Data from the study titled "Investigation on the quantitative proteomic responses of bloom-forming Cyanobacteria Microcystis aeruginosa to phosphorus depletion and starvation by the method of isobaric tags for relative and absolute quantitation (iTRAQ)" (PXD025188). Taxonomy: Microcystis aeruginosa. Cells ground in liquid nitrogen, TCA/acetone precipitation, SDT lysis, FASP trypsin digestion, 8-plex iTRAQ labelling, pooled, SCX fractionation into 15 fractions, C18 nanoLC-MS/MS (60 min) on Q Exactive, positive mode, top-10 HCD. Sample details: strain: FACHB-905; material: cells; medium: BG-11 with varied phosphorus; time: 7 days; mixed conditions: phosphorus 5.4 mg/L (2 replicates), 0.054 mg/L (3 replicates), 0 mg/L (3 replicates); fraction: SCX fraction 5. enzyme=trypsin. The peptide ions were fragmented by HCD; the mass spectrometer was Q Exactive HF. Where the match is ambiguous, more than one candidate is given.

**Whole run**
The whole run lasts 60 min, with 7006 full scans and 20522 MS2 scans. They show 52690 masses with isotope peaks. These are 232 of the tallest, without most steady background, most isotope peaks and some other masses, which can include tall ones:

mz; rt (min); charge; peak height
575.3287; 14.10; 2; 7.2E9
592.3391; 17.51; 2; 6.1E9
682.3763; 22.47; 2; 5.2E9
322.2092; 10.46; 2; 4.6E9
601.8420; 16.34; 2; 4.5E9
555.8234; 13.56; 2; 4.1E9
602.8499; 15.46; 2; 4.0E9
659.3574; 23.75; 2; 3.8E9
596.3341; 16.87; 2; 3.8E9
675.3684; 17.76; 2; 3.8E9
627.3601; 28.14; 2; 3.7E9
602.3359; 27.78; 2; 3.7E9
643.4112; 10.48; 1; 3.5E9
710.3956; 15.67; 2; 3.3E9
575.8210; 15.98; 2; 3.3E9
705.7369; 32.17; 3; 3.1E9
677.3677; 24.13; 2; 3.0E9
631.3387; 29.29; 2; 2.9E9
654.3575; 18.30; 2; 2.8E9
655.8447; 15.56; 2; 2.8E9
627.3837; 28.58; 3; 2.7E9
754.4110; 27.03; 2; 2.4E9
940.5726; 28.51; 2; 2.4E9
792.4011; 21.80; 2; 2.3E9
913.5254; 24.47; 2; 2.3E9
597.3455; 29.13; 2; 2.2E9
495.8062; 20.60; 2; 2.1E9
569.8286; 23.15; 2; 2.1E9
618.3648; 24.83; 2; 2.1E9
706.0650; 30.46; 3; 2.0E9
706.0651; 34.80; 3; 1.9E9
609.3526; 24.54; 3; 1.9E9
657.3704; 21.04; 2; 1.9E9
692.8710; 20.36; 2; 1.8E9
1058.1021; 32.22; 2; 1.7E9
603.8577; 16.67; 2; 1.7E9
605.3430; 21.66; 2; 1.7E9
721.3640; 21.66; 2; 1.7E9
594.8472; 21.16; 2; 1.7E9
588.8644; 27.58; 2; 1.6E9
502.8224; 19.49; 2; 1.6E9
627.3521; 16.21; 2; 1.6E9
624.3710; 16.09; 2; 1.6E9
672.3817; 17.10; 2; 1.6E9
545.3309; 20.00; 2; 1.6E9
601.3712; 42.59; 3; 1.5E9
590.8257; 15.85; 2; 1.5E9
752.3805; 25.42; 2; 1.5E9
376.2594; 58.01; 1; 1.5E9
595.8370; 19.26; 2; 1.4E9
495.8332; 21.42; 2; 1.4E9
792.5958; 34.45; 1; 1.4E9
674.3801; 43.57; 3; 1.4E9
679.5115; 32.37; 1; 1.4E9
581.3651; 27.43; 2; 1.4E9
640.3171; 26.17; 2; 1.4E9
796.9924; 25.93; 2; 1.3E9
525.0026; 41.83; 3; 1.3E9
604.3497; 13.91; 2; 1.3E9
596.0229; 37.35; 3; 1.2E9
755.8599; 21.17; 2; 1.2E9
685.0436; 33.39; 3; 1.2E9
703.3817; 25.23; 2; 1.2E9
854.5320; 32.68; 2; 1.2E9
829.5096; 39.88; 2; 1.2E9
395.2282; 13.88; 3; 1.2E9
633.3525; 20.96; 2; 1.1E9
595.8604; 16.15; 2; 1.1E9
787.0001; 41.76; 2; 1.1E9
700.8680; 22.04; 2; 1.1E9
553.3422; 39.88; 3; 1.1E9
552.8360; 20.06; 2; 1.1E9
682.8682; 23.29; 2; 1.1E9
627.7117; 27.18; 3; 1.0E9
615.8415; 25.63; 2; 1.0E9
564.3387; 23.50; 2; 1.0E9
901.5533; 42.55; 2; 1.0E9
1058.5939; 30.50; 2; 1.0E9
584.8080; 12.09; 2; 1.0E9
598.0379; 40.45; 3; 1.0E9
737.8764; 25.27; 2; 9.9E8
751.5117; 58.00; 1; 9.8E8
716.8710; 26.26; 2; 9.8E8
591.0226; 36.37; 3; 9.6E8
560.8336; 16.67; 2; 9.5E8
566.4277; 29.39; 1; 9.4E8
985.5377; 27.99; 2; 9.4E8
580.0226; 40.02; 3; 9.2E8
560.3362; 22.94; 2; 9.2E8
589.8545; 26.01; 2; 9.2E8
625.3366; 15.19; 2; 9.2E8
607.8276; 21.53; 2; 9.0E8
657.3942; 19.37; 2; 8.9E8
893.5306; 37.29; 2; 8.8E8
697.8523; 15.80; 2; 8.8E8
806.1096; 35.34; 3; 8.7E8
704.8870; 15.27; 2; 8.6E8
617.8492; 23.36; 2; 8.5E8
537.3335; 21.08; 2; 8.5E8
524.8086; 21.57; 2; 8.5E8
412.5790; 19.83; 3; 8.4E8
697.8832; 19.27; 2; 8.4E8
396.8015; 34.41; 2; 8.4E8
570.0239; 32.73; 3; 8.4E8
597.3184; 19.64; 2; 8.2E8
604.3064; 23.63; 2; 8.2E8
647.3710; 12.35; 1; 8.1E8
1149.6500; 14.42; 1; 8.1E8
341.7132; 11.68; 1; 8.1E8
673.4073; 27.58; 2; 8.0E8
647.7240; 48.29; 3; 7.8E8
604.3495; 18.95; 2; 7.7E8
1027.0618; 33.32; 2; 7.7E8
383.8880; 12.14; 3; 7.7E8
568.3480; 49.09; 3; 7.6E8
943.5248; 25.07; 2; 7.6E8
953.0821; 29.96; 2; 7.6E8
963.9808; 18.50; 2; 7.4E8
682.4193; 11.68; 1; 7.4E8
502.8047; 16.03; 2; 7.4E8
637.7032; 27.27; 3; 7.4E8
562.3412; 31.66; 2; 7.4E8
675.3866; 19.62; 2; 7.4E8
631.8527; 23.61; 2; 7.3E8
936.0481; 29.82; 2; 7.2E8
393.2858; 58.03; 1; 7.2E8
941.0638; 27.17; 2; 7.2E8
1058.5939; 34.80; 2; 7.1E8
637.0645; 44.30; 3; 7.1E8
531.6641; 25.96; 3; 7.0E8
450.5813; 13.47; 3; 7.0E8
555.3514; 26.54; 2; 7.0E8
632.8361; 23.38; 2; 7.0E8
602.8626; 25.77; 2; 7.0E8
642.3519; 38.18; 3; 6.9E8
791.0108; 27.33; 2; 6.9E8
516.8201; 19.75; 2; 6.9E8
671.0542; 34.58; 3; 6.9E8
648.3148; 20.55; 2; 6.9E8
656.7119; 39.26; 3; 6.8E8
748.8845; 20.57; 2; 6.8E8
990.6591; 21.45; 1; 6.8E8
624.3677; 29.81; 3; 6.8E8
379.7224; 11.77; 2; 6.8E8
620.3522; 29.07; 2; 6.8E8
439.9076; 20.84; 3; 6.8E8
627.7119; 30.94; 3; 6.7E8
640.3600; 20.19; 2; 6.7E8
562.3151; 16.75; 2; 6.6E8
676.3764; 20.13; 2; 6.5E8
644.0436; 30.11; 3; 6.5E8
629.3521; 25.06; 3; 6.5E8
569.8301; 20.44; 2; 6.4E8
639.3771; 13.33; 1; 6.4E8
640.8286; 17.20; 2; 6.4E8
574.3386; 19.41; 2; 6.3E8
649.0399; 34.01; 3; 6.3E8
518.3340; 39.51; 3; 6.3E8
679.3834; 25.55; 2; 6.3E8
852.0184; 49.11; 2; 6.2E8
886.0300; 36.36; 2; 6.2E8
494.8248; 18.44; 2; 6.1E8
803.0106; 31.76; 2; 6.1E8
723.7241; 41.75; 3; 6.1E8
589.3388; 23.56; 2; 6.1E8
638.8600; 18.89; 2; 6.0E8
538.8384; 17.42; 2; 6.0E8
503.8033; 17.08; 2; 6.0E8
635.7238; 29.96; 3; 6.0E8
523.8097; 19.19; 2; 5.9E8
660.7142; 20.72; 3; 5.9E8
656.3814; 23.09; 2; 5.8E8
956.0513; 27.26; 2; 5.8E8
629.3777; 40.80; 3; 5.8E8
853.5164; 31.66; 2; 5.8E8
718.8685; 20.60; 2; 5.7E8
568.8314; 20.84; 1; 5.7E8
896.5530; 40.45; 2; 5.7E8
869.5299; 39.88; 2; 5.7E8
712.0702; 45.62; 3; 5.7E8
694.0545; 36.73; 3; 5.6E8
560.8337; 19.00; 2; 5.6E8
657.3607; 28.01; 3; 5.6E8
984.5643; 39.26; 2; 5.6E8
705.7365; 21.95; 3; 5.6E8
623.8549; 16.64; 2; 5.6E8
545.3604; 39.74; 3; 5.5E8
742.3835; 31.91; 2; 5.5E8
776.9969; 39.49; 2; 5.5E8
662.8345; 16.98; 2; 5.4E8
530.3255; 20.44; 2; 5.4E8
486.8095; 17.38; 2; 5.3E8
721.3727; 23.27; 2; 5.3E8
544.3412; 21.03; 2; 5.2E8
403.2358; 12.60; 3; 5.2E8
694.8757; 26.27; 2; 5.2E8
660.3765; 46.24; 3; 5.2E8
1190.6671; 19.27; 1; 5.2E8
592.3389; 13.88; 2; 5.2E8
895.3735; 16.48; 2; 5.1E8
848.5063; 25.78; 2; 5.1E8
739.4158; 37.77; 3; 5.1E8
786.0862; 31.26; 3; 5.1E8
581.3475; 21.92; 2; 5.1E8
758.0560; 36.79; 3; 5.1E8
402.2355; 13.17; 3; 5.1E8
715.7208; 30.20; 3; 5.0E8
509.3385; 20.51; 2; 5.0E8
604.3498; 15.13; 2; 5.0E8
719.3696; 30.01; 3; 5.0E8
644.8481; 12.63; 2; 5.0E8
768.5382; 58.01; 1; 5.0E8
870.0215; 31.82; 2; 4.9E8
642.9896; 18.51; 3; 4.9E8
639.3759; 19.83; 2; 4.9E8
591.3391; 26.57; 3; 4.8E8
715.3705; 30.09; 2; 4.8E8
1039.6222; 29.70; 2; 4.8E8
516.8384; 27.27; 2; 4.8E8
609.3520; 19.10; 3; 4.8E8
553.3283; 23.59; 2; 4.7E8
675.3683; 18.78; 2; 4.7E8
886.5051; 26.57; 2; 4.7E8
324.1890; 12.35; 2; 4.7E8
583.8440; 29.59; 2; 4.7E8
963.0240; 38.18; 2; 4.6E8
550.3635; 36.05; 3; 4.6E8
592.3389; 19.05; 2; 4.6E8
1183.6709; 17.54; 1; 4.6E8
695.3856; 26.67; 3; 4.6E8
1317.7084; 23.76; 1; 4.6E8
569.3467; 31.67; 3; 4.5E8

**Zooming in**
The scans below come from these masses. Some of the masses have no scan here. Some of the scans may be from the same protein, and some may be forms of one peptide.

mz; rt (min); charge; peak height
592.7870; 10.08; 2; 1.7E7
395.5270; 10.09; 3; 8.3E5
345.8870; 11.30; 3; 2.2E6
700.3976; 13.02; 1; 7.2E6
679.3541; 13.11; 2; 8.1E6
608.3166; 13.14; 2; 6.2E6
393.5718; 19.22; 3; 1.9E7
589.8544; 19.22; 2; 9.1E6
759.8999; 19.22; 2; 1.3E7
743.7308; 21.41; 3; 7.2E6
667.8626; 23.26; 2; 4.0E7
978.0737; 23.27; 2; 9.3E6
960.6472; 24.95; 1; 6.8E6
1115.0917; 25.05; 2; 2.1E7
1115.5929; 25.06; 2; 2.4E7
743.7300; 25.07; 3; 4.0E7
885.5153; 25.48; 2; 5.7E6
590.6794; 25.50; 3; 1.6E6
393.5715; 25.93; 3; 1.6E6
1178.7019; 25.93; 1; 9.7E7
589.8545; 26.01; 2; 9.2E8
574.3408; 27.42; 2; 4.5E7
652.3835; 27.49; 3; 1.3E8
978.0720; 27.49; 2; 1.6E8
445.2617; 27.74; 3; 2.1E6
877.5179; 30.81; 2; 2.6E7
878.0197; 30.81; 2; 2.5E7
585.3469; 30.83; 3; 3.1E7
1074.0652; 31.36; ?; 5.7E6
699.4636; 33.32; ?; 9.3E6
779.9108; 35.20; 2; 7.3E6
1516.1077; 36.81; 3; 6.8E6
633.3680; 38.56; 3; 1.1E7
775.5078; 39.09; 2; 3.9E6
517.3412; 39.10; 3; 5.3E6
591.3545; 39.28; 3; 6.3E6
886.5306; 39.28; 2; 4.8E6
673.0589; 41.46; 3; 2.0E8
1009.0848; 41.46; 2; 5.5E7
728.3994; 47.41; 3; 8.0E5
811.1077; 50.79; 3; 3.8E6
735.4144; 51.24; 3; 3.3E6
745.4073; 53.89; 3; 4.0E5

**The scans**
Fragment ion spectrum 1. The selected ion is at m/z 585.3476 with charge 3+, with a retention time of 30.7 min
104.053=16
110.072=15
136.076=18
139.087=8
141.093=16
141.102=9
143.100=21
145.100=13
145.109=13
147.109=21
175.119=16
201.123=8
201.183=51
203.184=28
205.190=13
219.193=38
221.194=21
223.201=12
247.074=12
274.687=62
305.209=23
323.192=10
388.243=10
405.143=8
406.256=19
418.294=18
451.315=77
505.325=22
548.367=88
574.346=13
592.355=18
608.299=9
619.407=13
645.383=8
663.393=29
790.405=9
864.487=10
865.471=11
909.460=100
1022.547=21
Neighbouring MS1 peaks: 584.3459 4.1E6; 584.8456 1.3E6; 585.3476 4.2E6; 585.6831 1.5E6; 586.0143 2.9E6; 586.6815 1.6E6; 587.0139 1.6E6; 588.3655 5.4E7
Peptide call: (itraq8)-TVSAMDILAPK(itraq8) (prob. 99%)
Peaks accounted for:
* 451.32 = y1+
* 548.37 = y2+
* 274.69 = y2++
* 619.41 = y3+
* 406.26 = b1+
* 505.33 = b2+
* 592.36 = b3+
* 663.39 = b4+
* 909.46 = b6+
* 1022.55 = b7+
* 574.35 = b3-H2O+
* 645.38 = b4-H2O+
* 247.07 = int MD
* 405.14 = int SAMD
* 104.05 = imm(M)
* 305.21 = cleaved tag

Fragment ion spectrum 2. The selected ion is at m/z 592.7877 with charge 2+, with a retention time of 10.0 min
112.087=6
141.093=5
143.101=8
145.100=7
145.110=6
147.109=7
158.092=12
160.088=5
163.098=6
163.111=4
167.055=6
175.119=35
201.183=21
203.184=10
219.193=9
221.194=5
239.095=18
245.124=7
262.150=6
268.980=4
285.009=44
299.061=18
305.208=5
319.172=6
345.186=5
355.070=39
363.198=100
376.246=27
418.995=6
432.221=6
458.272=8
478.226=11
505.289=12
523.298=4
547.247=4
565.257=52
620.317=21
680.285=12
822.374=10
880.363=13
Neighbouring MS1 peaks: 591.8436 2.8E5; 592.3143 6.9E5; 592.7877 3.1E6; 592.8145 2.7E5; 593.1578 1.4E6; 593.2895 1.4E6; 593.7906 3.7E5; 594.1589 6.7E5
Peptide call: (itraq8)-AEN(deam)SN(deam)TSR (prob. 99%)
Peaks accounted for:
* 175.12 = y1+
* 262.15 = y2+
* 363.20 = y3+
* 478.23 = y4+
* 565.26 = y5+
* 680.29 = y6+
* 376.25 = b1+
* 505.29 = b2+
* 620.32 = b3+
* 822.37 = b5+
* 158.09 = y1-NH3+
* 245.12 = y2-NH3+
* 345.19 = y3-H2O+
* 547.25 = y5-H2O+
* 112.09 = imm(R-NH3)

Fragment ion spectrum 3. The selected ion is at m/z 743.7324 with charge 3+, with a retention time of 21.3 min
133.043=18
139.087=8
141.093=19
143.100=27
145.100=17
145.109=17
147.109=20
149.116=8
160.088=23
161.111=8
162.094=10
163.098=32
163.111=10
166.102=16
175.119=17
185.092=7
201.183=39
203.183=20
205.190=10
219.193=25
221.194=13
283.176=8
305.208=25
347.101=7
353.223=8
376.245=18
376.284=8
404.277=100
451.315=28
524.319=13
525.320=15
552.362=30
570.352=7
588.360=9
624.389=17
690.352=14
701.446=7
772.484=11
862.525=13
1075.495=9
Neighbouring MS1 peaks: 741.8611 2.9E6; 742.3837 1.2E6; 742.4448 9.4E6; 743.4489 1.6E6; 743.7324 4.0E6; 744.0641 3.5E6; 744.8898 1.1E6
Peptide call: (itraq8)-VPSIAC(cam)EGC(cam)ANTITK(itraq8) (prob. 90%)
Peaks accounted for:
* 451.32 = y1+
* 552.36 = y2+
* 404.28 = b1+
* 588.36 = b3+
* 701.45 = b4+
* 772.48 = b5+
* 862.53 = y5-H2O+
* 570.35 = b3-H2O+
* 376.28 = a1+
* 347.10 = int C(cam)EG
* 133.04 = imm(C(cam))
* 305.21 = cleaved tag

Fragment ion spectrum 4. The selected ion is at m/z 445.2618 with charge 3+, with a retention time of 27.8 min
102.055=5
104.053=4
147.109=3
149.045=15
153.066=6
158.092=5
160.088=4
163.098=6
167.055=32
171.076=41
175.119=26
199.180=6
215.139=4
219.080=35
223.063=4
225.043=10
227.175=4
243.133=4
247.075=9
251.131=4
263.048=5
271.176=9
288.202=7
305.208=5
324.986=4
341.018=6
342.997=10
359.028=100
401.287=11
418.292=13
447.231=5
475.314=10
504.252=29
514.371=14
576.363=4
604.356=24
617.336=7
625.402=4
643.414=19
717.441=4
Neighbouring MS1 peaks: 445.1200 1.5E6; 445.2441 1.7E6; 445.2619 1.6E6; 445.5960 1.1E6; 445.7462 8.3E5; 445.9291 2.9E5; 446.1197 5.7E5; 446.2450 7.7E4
Peptide call: (itraq8)-IGEIIGGSQR (prob. 99%)
Peaks accounted for:
* 175.12 = y1+
* 447.23 = y4+
* 504.25 = y5+
* 617.34 = y6+
* 418.29 = b1+
* 475.31 = b2+
* 604.36 = b3+
* 717.44 = b4+
* 158.09 = y1-NH3+
* 576.36 = a3+
* 102.06 = imm(E)

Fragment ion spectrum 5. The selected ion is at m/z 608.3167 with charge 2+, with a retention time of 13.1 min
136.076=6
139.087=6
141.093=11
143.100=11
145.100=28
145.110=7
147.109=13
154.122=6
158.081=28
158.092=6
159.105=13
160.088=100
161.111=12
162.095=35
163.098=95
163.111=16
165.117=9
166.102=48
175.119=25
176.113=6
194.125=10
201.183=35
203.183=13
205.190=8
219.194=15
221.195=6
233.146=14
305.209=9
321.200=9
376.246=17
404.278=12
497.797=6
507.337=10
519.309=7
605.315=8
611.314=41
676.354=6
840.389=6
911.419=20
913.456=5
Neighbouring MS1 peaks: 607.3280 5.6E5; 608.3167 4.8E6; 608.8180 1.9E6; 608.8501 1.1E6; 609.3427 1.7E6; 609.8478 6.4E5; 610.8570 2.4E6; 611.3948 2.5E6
Peptide call: (itraq8)-AGGN(deam)AYTTR (prob. 98%)
Peaks accounted for:
* 175.12 = y1+
* 611.31 = y5+
* 840.39 = y8+
* 376.25 = b1+
* 605.32 = b4+
* 676.35 = b5+
* 158.09 = y1-NH3+
* 136.08 = imm(Y)

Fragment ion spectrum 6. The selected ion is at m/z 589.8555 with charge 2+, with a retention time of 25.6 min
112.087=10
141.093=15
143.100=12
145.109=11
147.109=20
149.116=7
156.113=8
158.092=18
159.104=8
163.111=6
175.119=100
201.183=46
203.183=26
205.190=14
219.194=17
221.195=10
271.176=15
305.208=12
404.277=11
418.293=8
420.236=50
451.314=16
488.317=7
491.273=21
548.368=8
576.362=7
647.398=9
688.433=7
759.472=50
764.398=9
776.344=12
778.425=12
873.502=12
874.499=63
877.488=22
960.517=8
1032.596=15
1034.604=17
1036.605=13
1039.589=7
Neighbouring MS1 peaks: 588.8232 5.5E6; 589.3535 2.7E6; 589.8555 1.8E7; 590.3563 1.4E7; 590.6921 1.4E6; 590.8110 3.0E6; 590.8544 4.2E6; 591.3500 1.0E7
Peptide call: (itraq8)-DAVTSLIR (prob. 99%)
Peaks accounted for:
* 175.12 = y1+
* 488.32 = y4+
* 688.43 = y6+
* 759.47 = y7+
* 420.24 = b1+
* 491.27 = b2+
* 778.43 = b5+
* 158.09 = y1-NH3+
* 271.18 = y2-NH3+
* 873.50 = b6-H2O+
* 112.09 = imm(R-NH3)

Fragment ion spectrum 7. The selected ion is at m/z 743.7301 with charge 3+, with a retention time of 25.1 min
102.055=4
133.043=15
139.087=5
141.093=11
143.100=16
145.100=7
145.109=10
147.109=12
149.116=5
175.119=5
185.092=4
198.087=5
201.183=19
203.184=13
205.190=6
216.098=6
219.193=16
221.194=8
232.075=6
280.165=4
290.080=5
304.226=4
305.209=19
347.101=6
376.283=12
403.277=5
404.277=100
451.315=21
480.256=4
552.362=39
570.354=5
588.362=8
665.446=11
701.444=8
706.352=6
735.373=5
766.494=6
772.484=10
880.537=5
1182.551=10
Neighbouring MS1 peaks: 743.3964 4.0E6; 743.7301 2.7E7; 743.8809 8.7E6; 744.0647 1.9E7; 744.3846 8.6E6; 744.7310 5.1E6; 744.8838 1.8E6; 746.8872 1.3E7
Same precursor as scan 3, but 4 min later. Shared peaks include scan 3's b1+, b3+, b4+, b5+, y1+ and y2+.
Peptide call: (itraq8)-VPSIAC(cam)EGC(cam)ANTITK(itraq8) (prob. 99%)
Peaks accounted for:
* 451.32 = y1+
* 552.36 = y2+
* 665.45 = y3+
* 766.49 = y4+
* 880.54 = y5+
* 404.28 = b1+
* 588.36 = b3+
* 701.44 = b4+
* 772.48 = b5+
* 570.35 = b3-H2O+
* 376.28 = a1+
* 185.09 = int PS
* 198.09 = int NT-H2O
* 216.10 = int NT
* 232.08 = int AC(cam)
* 290.08 = int C(cam)E
* 347.10 = int C(cam)EG
* 102.06 = imm(E)
* 133.04 = imm(C(cam))
* 305.21 = cleaved tag

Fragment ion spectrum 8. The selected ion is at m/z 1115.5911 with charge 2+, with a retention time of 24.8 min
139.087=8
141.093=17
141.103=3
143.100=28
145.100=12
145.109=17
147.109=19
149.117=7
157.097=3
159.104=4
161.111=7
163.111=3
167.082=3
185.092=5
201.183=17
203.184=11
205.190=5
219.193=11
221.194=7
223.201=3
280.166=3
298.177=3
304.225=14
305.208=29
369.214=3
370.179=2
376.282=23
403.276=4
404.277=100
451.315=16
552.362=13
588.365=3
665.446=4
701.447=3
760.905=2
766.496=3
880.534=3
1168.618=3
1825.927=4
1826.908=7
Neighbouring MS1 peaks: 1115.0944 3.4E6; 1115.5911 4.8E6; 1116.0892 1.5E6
Peptide call: (itraq8)-VPSIAC(cam)EGC(cam)ANTITK(itraq8) picked at isotope +1 (prob. 99%)
Peaks accounted for:
* 451.32 = y1+
* 552.36 = y2+
* 665.45 = y3+
* 766.50 = y4+
* 880.53 = y5+
* 1168.62 = y8+
* 1825.93 = y14+
* 404.28 = b1+
* 588.37 = b3+
* 701.45 = b4+
* 376.28 = a1+
* 157.10 = int PS-CO
* 167.08 = int PS-H2O
* 185.09 = int PS
* 280.17 = int PSI-H2O
* 298.18 = int PSI
* 305.21 = cleaved tag

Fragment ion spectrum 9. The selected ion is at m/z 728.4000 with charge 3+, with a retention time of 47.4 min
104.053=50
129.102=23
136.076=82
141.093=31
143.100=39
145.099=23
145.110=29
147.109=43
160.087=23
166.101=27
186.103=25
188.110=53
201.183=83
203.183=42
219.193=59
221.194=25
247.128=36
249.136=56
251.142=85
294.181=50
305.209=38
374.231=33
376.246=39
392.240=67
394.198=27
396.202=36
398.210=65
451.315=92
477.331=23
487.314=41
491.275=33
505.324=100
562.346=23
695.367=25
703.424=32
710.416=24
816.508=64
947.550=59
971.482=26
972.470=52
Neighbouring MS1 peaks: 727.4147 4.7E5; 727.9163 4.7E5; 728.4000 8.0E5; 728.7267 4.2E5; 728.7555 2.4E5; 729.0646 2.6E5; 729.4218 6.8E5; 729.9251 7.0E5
Peptide call: (itraq8)-AN(deam)GFYNIFQLMQK(itraq8) (prob. 30%)
Peaks accounted for:
* 451.32 = y1+
* 710.42 = y3+
* 376.25 = b1+
* 491.28 = b2+
* 695.37 = b4+
* 972.47 = b6+
* 562.35 = y2-NH3+
* 104.05 = imm(M)
* 136.08 = imm(Y)

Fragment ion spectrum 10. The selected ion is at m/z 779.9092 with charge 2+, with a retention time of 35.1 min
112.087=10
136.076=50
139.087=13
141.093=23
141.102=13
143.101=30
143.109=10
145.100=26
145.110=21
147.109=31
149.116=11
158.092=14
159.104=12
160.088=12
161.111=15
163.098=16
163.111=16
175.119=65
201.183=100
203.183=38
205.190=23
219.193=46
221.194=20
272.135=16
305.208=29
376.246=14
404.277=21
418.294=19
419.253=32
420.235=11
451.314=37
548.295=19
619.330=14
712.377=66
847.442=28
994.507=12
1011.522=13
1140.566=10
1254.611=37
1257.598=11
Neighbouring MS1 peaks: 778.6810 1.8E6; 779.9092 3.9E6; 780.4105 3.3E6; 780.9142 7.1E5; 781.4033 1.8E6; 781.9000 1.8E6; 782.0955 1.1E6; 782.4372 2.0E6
Peptide call: (itraq8)-NEALDFLYNR (prob. 99%)
Peaks accounted for:
* 175.12 = y1+
* 712.38 = y5+
* 1011.52 = y8+
* 1140.57 = y9+
* 419.25 = b1+
* 548.30 = b2+
* 619.33 = b3+
* 847.44 = b5+
* 994.51 = b6+
* 158.09 = y1-NH3+
* 272.14 = y2-NH3+
* 112.09 = imm(R-NH3)
* 136.08 = imm(Y)

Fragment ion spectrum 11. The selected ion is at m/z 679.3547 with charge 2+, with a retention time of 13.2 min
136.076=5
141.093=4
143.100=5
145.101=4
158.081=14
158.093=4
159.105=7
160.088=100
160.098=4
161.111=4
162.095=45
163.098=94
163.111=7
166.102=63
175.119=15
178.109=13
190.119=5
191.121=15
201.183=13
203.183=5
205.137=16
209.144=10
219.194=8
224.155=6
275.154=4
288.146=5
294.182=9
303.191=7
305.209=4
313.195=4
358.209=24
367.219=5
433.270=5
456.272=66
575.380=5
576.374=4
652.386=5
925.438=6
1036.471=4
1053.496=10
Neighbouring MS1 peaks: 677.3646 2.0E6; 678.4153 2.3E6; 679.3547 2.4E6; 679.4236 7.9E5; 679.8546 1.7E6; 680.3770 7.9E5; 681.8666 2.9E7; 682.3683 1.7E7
Peptide call: (itraq8)-QSTAEYQAR (prob. 90%)
Peaks accounted for:
* 175.12 = y1+
* 925.44 = y8+
* 433.27 = b1+
* 158.09 = y1-NH3+
* 136.08 = imm(Y)

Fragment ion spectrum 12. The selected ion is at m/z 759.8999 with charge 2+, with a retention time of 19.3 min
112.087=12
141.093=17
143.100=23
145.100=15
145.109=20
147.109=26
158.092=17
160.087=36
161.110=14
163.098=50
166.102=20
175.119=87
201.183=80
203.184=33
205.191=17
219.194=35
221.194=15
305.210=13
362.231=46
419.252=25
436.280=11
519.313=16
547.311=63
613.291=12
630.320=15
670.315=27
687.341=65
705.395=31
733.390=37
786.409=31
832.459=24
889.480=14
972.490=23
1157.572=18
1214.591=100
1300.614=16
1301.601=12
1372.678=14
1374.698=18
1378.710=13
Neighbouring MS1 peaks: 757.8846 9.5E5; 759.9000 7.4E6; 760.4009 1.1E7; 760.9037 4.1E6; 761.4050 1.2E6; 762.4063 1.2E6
Peptide call: (itraq8)-GGQWVGPTQER (prob. 99%)
Peaks accounted for:
* 175.12 = y1+
* 630.32 = y5+
* 687.34 = y6+
* 786.41 = y7+
* 972.49 = y8+
* 1157.57 = y10+
* 362.23 = b1+
* 419.25 = b2+
* 547.31 = b3+
* 733.39 = b4+
* 832.46 = b5+
* 889.48 = b6+
* 158.09 = y1-NH3+
* 613.29 = y5-NH3+
* 670.32 = y6-NH3+
* 519.31 = a3+
* 705.40 = a4+
* 112.09 = imm(R-NH3)
* 305.21 = cleaved tag

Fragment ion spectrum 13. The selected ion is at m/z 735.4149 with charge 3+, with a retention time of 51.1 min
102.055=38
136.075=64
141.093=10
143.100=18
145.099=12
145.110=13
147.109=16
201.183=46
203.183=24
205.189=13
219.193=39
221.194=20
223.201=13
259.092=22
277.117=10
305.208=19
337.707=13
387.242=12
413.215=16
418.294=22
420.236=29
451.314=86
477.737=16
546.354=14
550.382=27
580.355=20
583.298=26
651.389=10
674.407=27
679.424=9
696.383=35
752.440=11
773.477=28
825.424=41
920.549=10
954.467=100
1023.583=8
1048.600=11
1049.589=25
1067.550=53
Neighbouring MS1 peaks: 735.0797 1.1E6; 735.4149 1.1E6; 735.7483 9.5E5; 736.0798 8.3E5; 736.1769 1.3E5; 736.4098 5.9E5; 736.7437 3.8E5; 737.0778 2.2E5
Peptide call: (itraq8)-DYLEELLSSLGEVK(itraq8) picked at isotope +1 (prob. 99%)
Peaks accounted for:
* 451.31 = y1+
* 550.38 = y2+
* 679.42 = y3+
* 1023.58 = y7+
* 420.24 = b1+
* 583.30 = b2+
* 696.38 = b3+
* 825.42 = b4+
* 954.47 = b5+
* 1067.55 = b6+
* 259.09 = int EE
* 102.06 = imm(E)
* 136.08 = imm(Y)
* 305.21 = cleaved tag

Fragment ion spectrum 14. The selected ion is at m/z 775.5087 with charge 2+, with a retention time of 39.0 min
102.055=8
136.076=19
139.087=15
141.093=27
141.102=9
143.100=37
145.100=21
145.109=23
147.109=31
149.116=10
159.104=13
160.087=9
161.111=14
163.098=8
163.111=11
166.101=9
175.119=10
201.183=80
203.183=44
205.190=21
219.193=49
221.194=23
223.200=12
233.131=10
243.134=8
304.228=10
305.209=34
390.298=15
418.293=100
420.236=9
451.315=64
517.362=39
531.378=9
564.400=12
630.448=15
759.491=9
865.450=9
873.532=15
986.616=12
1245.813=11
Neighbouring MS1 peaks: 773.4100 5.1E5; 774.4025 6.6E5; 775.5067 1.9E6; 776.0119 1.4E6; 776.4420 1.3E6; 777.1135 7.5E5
Peptide call: (itraq8)-LVIENLLK(itraq8) (prob. 99%)
Peaks accounted for:
* 451.32 = y1+
* 564.40 = y2+
* 418.29 = b1+
* 517.36 = b2+
* 630.45 = b3+
* 759.49 = b4+
* 873.53 = b5+
* 986.62 = b6+
* 390.30 = a1+
* 102.06 = imm(E)
* 305.21 = cleaved tag

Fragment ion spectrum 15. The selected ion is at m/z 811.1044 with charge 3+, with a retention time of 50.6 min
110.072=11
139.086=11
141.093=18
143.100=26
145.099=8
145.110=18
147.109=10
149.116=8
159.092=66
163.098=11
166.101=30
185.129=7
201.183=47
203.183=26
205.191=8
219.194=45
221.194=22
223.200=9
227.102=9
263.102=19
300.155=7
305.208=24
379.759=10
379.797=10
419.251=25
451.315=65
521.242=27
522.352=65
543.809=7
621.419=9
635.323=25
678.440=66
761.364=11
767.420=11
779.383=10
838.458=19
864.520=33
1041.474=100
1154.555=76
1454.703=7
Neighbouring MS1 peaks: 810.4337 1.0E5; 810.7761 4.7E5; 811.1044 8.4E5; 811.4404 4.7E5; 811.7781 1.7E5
Peptide call: (itraq8)-NTDGSFDLIADLWGVAK(itraq8) picked at isotope +1 (prob. 99%)
Peaks accounted for:
* 451.32 = y1+
* 522.35 = y2+
* 621.42 = y3+
* 678.44 = y4+
* 864.52 = y5+
* 419.25 = b1+
* 635.32 = b3+
* 779.38 = b5+
* 1041.47 = b7+
* 1154.56 = b8+
* 761.36 = b5-H2O+
* 185.13 = int IA
* 263.10 = int FD
* 300.16 = int IAD
* 159.09 = imm(W)
* 305.21 = cleaved tag

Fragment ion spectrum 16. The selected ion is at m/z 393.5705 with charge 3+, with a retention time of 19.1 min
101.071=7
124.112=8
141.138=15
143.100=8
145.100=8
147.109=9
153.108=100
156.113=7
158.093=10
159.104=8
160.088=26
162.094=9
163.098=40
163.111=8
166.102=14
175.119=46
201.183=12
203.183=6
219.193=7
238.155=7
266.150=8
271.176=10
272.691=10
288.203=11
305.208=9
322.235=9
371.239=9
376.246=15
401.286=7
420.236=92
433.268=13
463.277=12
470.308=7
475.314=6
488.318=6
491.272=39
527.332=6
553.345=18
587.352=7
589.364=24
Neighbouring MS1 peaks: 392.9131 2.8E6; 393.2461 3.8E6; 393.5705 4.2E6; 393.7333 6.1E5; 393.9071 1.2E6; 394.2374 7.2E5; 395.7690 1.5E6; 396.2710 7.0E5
Same neutral mass as scan 6, in a different charge state, but 6 min earlier. Recurring here: scan 6's b1+, b2+, y1+ and y4+.
Peptide call: (itraq8)-DAVTSLIR (prob. 99%)
Peaks accounted for:
* 175.12 = y1+
* 288.20 = y2+
* 401.29 = y3+
* 488.32 = y4+
* 589.36 = y5+
* 420.24 = b1+
* 491.27 = b2+
* 158.09 = y1-NH3+
* 271.18 = y2-NH3+
* 470.31 = y4-H2O+
* 371.24 = y7-H2O++
* 463.28 = a2+

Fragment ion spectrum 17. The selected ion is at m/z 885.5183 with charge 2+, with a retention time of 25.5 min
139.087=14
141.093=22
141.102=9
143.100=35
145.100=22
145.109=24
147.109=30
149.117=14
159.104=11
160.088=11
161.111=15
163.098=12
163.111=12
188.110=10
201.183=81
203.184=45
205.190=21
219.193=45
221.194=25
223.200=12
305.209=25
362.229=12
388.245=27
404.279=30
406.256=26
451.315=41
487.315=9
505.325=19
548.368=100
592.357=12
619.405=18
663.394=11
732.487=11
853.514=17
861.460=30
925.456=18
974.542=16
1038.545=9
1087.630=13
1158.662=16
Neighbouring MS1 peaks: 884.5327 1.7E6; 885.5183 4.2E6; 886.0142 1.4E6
Against scan 1, this peptide measures about 16.00 Da heavier. Shared peaks include that scan's b1+, b2+, b3+, b4+, y1+, y2+ and y3+. Shifted by that mass: that scan's b6+ to 925.46, b7+ to 1038.55.
Peptide call: (itraq8)-TVSAM(ox)DILAPK(itraq8) (prob. 99%)
Peaks accounted for:
* 451.32 = y1+
* 548.37 = y2+
* 619.41 = y3+
* 732.49 = y4+
* 406.26 = b1+
* 505.33 = b2+
* 592.36 = b3+
* 663.39 = b4+
* 925.46 = b6+
* 1038.55 = b7+
* 487.32 = b2-H2O+
* 861.46 = b6-CH4SO+
* 974.54 = b7-CH4SO+
* 1087.63 = b8-CH4SO+
* 1158.66 = b9-CH4SO+
* 853.51 = p-CH4SO++
* 305.21 = cleaved tag

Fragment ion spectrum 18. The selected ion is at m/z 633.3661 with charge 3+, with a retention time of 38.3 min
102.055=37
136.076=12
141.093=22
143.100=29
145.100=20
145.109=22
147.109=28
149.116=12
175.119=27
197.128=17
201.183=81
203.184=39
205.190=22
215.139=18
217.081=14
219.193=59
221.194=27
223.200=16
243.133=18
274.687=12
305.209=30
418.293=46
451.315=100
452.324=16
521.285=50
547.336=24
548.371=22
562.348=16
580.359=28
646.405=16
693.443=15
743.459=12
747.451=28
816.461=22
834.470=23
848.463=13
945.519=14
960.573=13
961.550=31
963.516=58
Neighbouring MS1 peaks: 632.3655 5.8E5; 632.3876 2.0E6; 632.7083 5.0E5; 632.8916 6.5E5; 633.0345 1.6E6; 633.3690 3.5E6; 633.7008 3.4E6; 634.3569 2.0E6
Peptide call: (itraq8)-TDLISEIELEK(itraq8) (prob. 99%)
Peaks accounted for:
* 451.32 = y1+
* 580.36 = y2+
* 693.44 = y3+
* 521.29 = b2+
* 747.45 = b4+
* 963.52 = b6+
* 562.35 = y2-H2O+
* 945.52 = b6-H2O+
* 102.06 = imm(E)
* 305.21 = cleaved tag

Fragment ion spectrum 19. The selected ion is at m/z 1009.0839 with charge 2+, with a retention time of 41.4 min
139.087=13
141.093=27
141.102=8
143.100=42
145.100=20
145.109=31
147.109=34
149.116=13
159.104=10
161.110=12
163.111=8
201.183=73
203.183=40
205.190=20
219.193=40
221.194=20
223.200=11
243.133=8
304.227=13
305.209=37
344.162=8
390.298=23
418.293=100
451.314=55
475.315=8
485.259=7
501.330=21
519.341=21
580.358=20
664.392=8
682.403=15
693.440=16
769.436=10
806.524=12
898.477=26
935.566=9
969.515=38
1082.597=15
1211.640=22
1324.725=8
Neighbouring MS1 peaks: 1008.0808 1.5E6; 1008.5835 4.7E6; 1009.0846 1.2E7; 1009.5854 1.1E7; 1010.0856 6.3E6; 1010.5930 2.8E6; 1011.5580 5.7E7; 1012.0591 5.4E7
Peptide call: (itraq8)-ITYSEAIELLEK(itraq8) (prob. 99%)
Peaks accounted for:
* 451.31 = y1+
* 580.36 = y2+
* 693.44 = y3+
* 806.52 = y4+
* 935.57 = y5+
* 418.29 = b1+
* 519.34 = b2+
* 682.40 = b3+
* 769.44 = b4+
* 898.48 = b5+
* 969.52 = b6+
* 1082.60 = b7+
* 1211.64 = b8+
* 1324.73 = b9+
* 501.33 = b2-H2O+
* 664.39 = b3-H2O+
* 390.30 = a1+
* 243.13 = int IE
* 485.26 = int ELLE
* 305.21 = cleaved tag

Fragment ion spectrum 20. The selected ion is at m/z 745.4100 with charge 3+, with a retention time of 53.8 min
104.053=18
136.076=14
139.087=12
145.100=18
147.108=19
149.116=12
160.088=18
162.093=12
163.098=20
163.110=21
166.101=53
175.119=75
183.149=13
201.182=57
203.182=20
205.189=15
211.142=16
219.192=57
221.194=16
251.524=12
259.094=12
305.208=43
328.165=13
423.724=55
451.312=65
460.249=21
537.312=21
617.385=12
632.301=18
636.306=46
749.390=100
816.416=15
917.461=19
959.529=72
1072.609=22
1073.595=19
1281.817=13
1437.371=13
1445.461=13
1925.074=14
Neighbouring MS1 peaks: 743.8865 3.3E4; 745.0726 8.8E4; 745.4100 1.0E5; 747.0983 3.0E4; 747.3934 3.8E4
Peptide call: (itraq8)-ESDIPIIMLTALGDVADR picked at isotope +1 (prob. 99%)
Peaks accounted for:
* 175.12 = y1+
* 460.25 = y4+
* 632.30 = y6+
* 816.42 = y8+
* 917.46 = y9+
* 636.31 = b3+
* 749.39 = b4+
* 959.53 = b6+
* 1072.61 = b7+
* 104.05 = imm(M)

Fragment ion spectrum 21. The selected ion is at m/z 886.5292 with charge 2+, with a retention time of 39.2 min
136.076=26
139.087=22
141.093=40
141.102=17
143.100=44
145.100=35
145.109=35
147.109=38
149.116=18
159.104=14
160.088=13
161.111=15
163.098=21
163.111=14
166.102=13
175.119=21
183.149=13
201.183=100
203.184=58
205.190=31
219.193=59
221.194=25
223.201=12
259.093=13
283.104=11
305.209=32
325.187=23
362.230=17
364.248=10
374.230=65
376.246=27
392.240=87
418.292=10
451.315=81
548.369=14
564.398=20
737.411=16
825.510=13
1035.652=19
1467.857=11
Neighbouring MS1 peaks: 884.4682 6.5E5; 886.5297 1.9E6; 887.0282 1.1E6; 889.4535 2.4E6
Peptide call: (itraq8)-SPFTPINFLK(itraq8) (prob. 99%)
Peaks accounted for:
* 451.32 = y1+
* 564.40 = y2+
* 825.51 = y4+
* 1035.65 = y6+
* 392.24 = b1+
* 737.41 = b4+
* 364.25 = a1+
* 325.19 = int PIN
* 305.21 = cleaved tag

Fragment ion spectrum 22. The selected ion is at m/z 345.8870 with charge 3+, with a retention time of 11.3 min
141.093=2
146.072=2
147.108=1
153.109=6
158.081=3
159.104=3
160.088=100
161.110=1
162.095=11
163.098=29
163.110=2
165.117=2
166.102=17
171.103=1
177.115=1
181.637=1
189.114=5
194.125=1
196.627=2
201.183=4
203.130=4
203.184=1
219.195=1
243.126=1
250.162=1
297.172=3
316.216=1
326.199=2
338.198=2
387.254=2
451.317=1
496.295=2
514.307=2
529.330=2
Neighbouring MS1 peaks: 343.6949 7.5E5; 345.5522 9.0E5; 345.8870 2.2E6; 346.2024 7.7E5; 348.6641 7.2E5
Peptide call: not identified

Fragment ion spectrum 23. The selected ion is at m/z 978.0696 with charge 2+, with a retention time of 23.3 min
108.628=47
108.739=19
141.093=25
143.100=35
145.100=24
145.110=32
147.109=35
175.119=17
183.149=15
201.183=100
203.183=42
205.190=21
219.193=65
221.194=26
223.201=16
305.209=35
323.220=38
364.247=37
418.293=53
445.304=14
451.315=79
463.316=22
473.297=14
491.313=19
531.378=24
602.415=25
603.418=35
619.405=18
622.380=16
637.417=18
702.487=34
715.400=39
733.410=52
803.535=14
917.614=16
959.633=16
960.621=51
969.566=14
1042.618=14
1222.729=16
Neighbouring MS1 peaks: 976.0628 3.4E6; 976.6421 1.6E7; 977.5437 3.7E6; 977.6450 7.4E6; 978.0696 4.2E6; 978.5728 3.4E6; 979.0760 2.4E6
Peptide call: (itraq8)-SVGGQPIVFESVK(itraq8) (prob. 90%)
Peaks accounted for:
* 451.32 = y1+
* 637.42 = y3+
* 1222.73 = y8+
* 491.31 = b2+
* 733.41 = b5+
* 1042.62 = b8+
* 619.41 = y3-H2O+
* 473.30 = b2-H2O+
* 715.40 = b5-H2O+
* 364.25 = a1+
* 463.32 = a2+
* 969.57 = p-NH3++
* 305.21 = cleaved tag

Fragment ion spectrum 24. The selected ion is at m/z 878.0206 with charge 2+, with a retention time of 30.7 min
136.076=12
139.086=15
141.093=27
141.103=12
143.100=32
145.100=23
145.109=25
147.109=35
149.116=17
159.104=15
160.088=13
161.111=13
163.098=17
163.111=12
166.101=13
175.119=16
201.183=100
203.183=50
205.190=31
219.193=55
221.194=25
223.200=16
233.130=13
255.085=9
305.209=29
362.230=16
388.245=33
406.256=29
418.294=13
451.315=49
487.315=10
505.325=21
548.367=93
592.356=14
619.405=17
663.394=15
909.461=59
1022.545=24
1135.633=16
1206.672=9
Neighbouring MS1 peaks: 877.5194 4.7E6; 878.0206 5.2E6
Peptide call: (itraq8)-TVSAMDILAPK(itraq8) picked at isotope +1 (prob. 99%)
Peaks accounted for:
* 451.32 = y1+
* 548.37 = y2+
* 619.41 = y3+
* 406.26 = b1+
* 505.33 = b2+
* 592.36 = b3+
* 663.39 = b4+
* 909.46 = b6+
* 1022.55 = b7+
* 1135.63 = b8+
* 1206.67 = b9+
* 487.32 = b2-H2O+
* 305.21 = cleaved tag

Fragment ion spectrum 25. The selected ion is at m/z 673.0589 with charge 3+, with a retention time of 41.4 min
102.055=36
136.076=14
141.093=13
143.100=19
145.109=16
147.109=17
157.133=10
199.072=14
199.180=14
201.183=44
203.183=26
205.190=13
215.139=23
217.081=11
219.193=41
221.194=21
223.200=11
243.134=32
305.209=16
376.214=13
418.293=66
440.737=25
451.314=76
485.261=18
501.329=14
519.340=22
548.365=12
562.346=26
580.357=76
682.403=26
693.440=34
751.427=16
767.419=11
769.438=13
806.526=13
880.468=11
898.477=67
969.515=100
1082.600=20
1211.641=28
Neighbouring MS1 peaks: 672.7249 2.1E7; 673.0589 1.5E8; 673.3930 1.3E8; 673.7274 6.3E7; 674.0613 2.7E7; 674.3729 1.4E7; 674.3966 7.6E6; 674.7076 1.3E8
Same neutral mass as scan 19, at another charge and at about the same time. Recurring here: scan 19's b5+, b6+, b7+, b8+, y1+, y2+, y3+ and y4+.
Peptide call: (itraq8)-ITYSEAIELLEK(itraq8) (prob. 99%)
Peaks accounted for:
* 451.31 = y1+
* 580.36 = y2+
* 693.44 = y3+
* 806.53 = y4+
* 418.29 = b1+
* 519.34 = b2+
* 682.40 = b3+
* 769.44 = b4+
* 898.48 = b5+
* 969.52 = b6+
* 1082.60 = b7+
* 1211.64 = b8+
* 562.35 = y2-H2O+
* 501.33 = b2-H2O+
* 751.43 = b4-H2O+
* 880.47 = b5-H2O+
* 199.07 = int SE-H2O
* 215.14 = int IE-CO
* 217.08 = int SE
* 243.13 = int IE
* 485.26 = int ELLE
* 102.06 = imm(E)
* 136.08 = imm(Y)
* 305.21 = cleaved tag

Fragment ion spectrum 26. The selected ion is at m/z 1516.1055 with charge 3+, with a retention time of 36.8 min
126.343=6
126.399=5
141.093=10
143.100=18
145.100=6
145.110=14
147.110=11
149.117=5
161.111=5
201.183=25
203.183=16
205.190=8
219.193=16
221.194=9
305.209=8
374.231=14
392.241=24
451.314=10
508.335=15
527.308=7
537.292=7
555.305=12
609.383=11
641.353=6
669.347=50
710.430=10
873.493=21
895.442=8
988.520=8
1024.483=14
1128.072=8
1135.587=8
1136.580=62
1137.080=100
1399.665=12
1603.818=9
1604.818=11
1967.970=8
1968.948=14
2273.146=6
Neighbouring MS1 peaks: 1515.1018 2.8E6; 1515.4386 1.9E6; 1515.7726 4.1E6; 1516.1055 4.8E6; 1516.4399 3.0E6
Peptide call: IWQEHQLTVLMITHDIDEALFLC(cam)DRLVMM(ox)TNGPSAK(itraq8) (prob. 20%); else IWQEHQLTVLMITHDIDEALFLC(cam)DRLVM(ox)MTNGPSAK(itraq8) (prob. 15%); else IWQEHQLTVLM(ox)ITHDIDEALFLC(cam)DRLVMMTNGPSAK(itraq8) (prob. 15%)
Same sequence; the site is what is uncertain.
Peaks accounted for (best match):
* 451.31 = y1+
* 609.38 = y3+
* 2273.15 = y17+
* 1137.08 = y17++
* 1135.59 = b9+
* 669.35 = y10-H2O++
* 1128.07 = y17-H2O++
* 305.21 = cleaved tag

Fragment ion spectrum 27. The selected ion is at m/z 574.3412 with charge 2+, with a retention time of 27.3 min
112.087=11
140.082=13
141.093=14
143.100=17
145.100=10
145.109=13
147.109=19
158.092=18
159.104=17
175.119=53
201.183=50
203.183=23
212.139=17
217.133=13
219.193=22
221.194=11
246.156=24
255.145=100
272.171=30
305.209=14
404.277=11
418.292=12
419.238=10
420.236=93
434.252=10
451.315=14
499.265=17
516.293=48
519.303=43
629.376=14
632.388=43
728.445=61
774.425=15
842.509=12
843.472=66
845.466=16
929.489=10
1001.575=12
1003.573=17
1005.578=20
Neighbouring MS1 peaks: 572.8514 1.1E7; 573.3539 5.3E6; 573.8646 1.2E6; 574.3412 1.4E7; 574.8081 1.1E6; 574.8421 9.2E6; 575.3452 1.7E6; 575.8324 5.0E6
Peptide call: (itraq8)-DVIPFPR (prob. 99%)
Peaks accounted for:
* 175.12 = y1+
* 272.17 = y2+
* 419.24 = y3+
* 516.29 = y4+
* 629.38 = y5+
* 728.45 = y6+
* 420.24 = b1+
* 519.30 = b2+
* 632.39 = b3+
* 158.09 = y1-NH3+
* 255.15 = y2-NH3+
* 499.27 = y4-NH3+
* 112.09 = imm(R-NH3)

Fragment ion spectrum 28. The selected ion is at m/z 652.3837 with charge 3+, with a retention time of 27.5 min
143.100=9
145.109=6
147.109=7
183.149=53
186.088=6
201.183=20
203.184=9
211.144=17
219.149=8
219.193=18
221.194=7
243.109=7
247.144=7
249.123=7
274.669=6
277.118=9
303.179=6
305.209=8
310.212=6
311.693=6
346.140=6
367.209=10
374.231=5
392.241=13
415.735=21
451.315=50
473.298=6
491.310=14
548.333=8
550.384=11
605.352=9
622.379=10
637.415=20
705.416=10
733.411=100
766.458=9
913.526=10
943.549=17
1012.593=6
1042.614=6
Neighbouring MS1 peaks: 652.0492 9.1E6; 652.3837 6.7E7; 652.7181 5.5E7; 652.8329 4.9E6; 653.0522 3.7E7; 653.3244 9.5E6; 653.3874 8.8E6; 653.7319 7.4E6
Same neutral mass as scan 23, at another charge, but 4 min later. Shared peaks include that scan's b2+, b5+, b8+, y1+ and y3+.
Peptide call: (itraq8)-SVGGQPIVFESVK(itraq8) (prob. 99%)
Peaks accounted for:
* 451.32 = y1+
* 550.38 = y2+
* 637.42 = y3+
* 766.46 = y4+
* 913.53 = y5+
* 1012.59 = y6+
* 392.24 = b1+
* 491.31 = b2+
* 548.33 = b3+
* 605.35 = b4+
* 733.41 = b5+
* 943.55 = b7+
* 1042.61 = b8+
* 473.30 = b2-H2O+
* 705.42 = a5+
* 183.15 = int PI-CO
* 186.09 = int GQ
* 211.14 = int PI
* 219.15 = int VF-CO
* 243.11 = int GGQ
* 247.14 = int VF
* 249.12 = int FE-CO
* 277.12 = int FE
* 310.21 = int PIV
* 305.21 = cleaved tag

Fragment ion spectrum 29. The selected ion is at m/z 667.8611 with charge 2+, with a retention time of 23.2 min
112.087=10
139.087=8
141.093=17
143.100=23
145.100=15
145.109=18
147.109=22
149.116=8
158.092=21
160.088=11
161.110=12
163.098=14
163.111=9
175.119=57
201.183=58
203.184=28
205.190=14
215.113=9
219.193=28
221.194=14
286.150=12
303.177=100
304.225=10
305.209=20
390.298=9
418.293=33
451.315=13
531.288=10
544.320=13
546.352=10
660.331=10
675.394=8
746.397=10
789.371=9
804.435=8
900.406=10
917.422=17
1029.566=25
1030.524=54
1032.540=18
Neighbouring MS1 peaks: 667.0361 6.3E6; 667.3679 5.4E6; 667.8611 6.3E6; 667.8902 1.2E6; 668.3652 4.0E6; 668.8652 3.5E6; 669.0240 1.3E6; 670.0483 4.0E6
Peptide call: (itraq8)-LQEELDAGR (prob. 99%)
Peaks accounted for:
* 175.12 = y1+
* 303.18 = y3+
* 531.29 = y5+
* 660.33 = y6+
* 789.37 = y7+
* 917.42 = y8+
* 418.29 = b1+
* 546.35 = b2+
* 675.39 = b3+
* 804.44 = b4+
* 1032.54 = b6+
* 158.09 = y1-NH3+
* 215.11 = y2-NH3+
* 286.15 = y3-NH3+
* 900.41 = y8-NH3+
* 390.30 = a1+
* 112.09 = imm(R-NH3)
* 305.21 = cleaved tag

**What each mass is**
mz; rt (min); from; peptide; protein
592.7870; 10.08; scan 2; (itraq8)-AEN(deam)SN(deam)TSR; asnS
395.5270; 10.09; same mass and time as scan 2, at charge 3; (itraq8)-AEN(deam)SN(deam)TSR; asnS
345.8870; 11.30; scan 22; unknown; -
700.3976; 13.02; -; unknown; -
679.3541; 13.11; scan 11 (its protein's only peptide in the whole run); (itraq8)-QSTAEYQAR; Uncharacterized protein (B0JPK3) (rests on one peptide)
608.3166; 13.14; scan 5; (itraq8)-AGGN(deam)AYTTR; apcF
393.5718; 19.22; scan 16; (itraq8)-DAVTSLIR; apcF
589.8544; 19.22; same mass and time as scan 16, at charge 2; (itraq8)-DAVTSLIR; apcF
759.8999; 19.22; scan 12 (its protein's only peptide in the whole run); (itraq8)-GGQWVGPTQER; Putative flavin-containing monoamine oxidase (B0JQX8) (rests on one peptide)
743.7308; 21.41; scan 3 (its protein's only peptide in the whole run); (itraq8)-VPSIAC(cam)EGC(cam)ANTITK(itraq8); HMA domain-containing protein (B0JWF1) (rests on one peptide)
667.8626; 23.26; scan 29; (itraq8)-LQEELDAGR; Flagellar assembly protein H (B0JR88)
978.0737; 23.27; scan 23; (itraq8)-SVGGQPIVFESVK(itraq8); hemL
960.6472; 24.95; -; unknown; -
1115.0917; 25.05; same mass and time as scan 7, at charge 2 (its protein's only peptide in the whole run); (itraq8)-VPSIAC(cam)EGC(cam)ANTITK(itraq8); HMA domain-containing protein (B0JWF1) (rests on one peptide)
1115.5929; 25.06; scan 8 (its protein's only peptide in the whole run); (itraq8)-VPSIAC(cam)EGC(cam)ANTITK(itraq8) picked at isotope +1; HMA domain-containing protein (B0JWF1) (rests on one peptide)
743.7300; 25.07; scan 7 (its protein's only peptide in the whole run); (itraq8)-VPSIAC(cam)EGC(cam)ANTITK(itraq8); HMA domain-containing protein (B0JWF1) (rests on one peptide)
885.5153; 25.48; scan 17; (itraq8)-TVSAM(ox)DILAPK(itraq8); asnS
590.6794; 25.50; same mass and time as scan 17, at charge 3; (itraq8)-TVSAM(ox)DILAPK(itraq8); asnS
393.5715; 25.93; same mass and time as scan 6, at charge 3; (itraq8)-DAVTSLIR; apcF
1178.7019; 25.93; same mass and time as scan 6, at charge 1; (itraq8)-DAVTSLIR; apcF
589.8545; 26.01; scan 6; (itraq8)-DAVTSLIR; apcF
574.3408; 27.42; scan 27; (itraq8)-DVIPFPR; asnS
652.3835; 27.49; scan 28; (itraq8)-SVGGQPIVFESVK(itraq8); hemL
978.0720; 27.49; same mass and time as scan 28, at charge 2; (itraq8)-SVGGQPIVFESVK(itraq8); hemL
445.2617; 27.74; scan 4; (itraq8)-IGEIIGGSQR; asnS
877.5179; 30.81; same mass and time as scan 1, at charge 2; (itraq8)-TVSAMDILAPK(itraq8); asnS
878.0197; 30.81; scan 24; (itraq8)-TVSAMDILAPK(itraq8) picked at isotope +1; asnS
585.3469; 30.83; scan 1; (itraq8)-TVSAMDILAPK(itraq8); asnS
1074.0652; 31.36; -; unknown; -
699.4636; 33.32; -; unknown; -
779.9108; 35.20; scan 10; (itraq8)-NEALDFLYNR; ntcD
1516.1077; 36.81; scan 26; IWQEHQLTVLMITHDIDEALFLC(cam)DRLVMM(ox)TNGPSAK(itraq8) (only a guess); ntcD, if the peptide is right
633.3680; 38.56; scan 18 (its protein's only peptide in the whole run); (itraq8)-TDLISEIELEK(itraq8); cobW (rests on one peptide)
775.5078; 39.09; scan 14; (itraq8)-LVIENLLK(itraq8); Flagellar assembly protein H (B0JR88)
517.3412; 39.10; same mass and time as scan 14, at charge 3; (itraq8)-LVIENLLK(itraq8); Flagellar assembly protein H (B0JR88)
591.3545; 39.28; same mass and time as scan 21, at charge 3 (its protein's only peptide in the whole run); (itraq8)-SPFTPINFLK(itraq8); Uncharacterized protein (B0JUY8) (rests on one peptide)
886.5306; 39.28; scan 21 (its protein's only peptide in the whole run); (itraq8)-SPFTPINFLK(itraq8); Uncharacterized protein (B0JUY8) (rests on one peptide)
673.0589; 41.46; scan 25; (itraq8)-ITYSEAIELLEK(itraq8); asnS
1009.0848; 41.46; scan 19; (itraq8)-ITYSEAIELLEK(itraq8); asnS
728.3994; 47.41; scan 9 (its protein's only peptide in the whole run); (itraq8)-AN(deam)GFYNIFQLMQK(itraq8) (only a guess); sufE, if the peptide is right (rests on one peptide)
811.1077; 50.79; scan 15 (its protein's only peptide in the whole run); (itraq8)-NTDGSFDLIADLWGVAK(itraq8) picked at isotope +1; DUF1257 domain-containing protein (B0JIK3) (rests on one peptide)
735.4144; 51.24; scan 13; (itraq8)-DYLEELLSSLGEVK(itraq8) picked at isotope +1; Flagellar assembly protein H (B0JR88)
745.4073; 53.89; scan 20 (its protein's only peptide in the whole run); (itraq8)-ESDIPIIMLTALGDVADR picked at isotope +1; Probable transcriptional regulator ycf27 (B0JG33) (rests on one peptide)

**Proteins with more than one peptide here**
- Scans 1, 2, 4, 17, 19, 24, 25 and 27: 5 peptides of Asparagine--tRNA ligase (asnS, B0JN99). These scans cover residues 223-230, 299-310, 364-384 and 441-447 of its 454 residues.
- Scans 5, 6 and 16: 2 peptides of Phycobilisome core component (apcF, B0JFY1). These scans cover residues 3-10 and 69-77 of its 169 residues.
- Scans 13, 14 and 29: 3 peptides of Flagellar assembly protein H (MAE_41350, B0JR88). These scans cover residues 12-25, 231-239 and 273-280 of its 323 residues.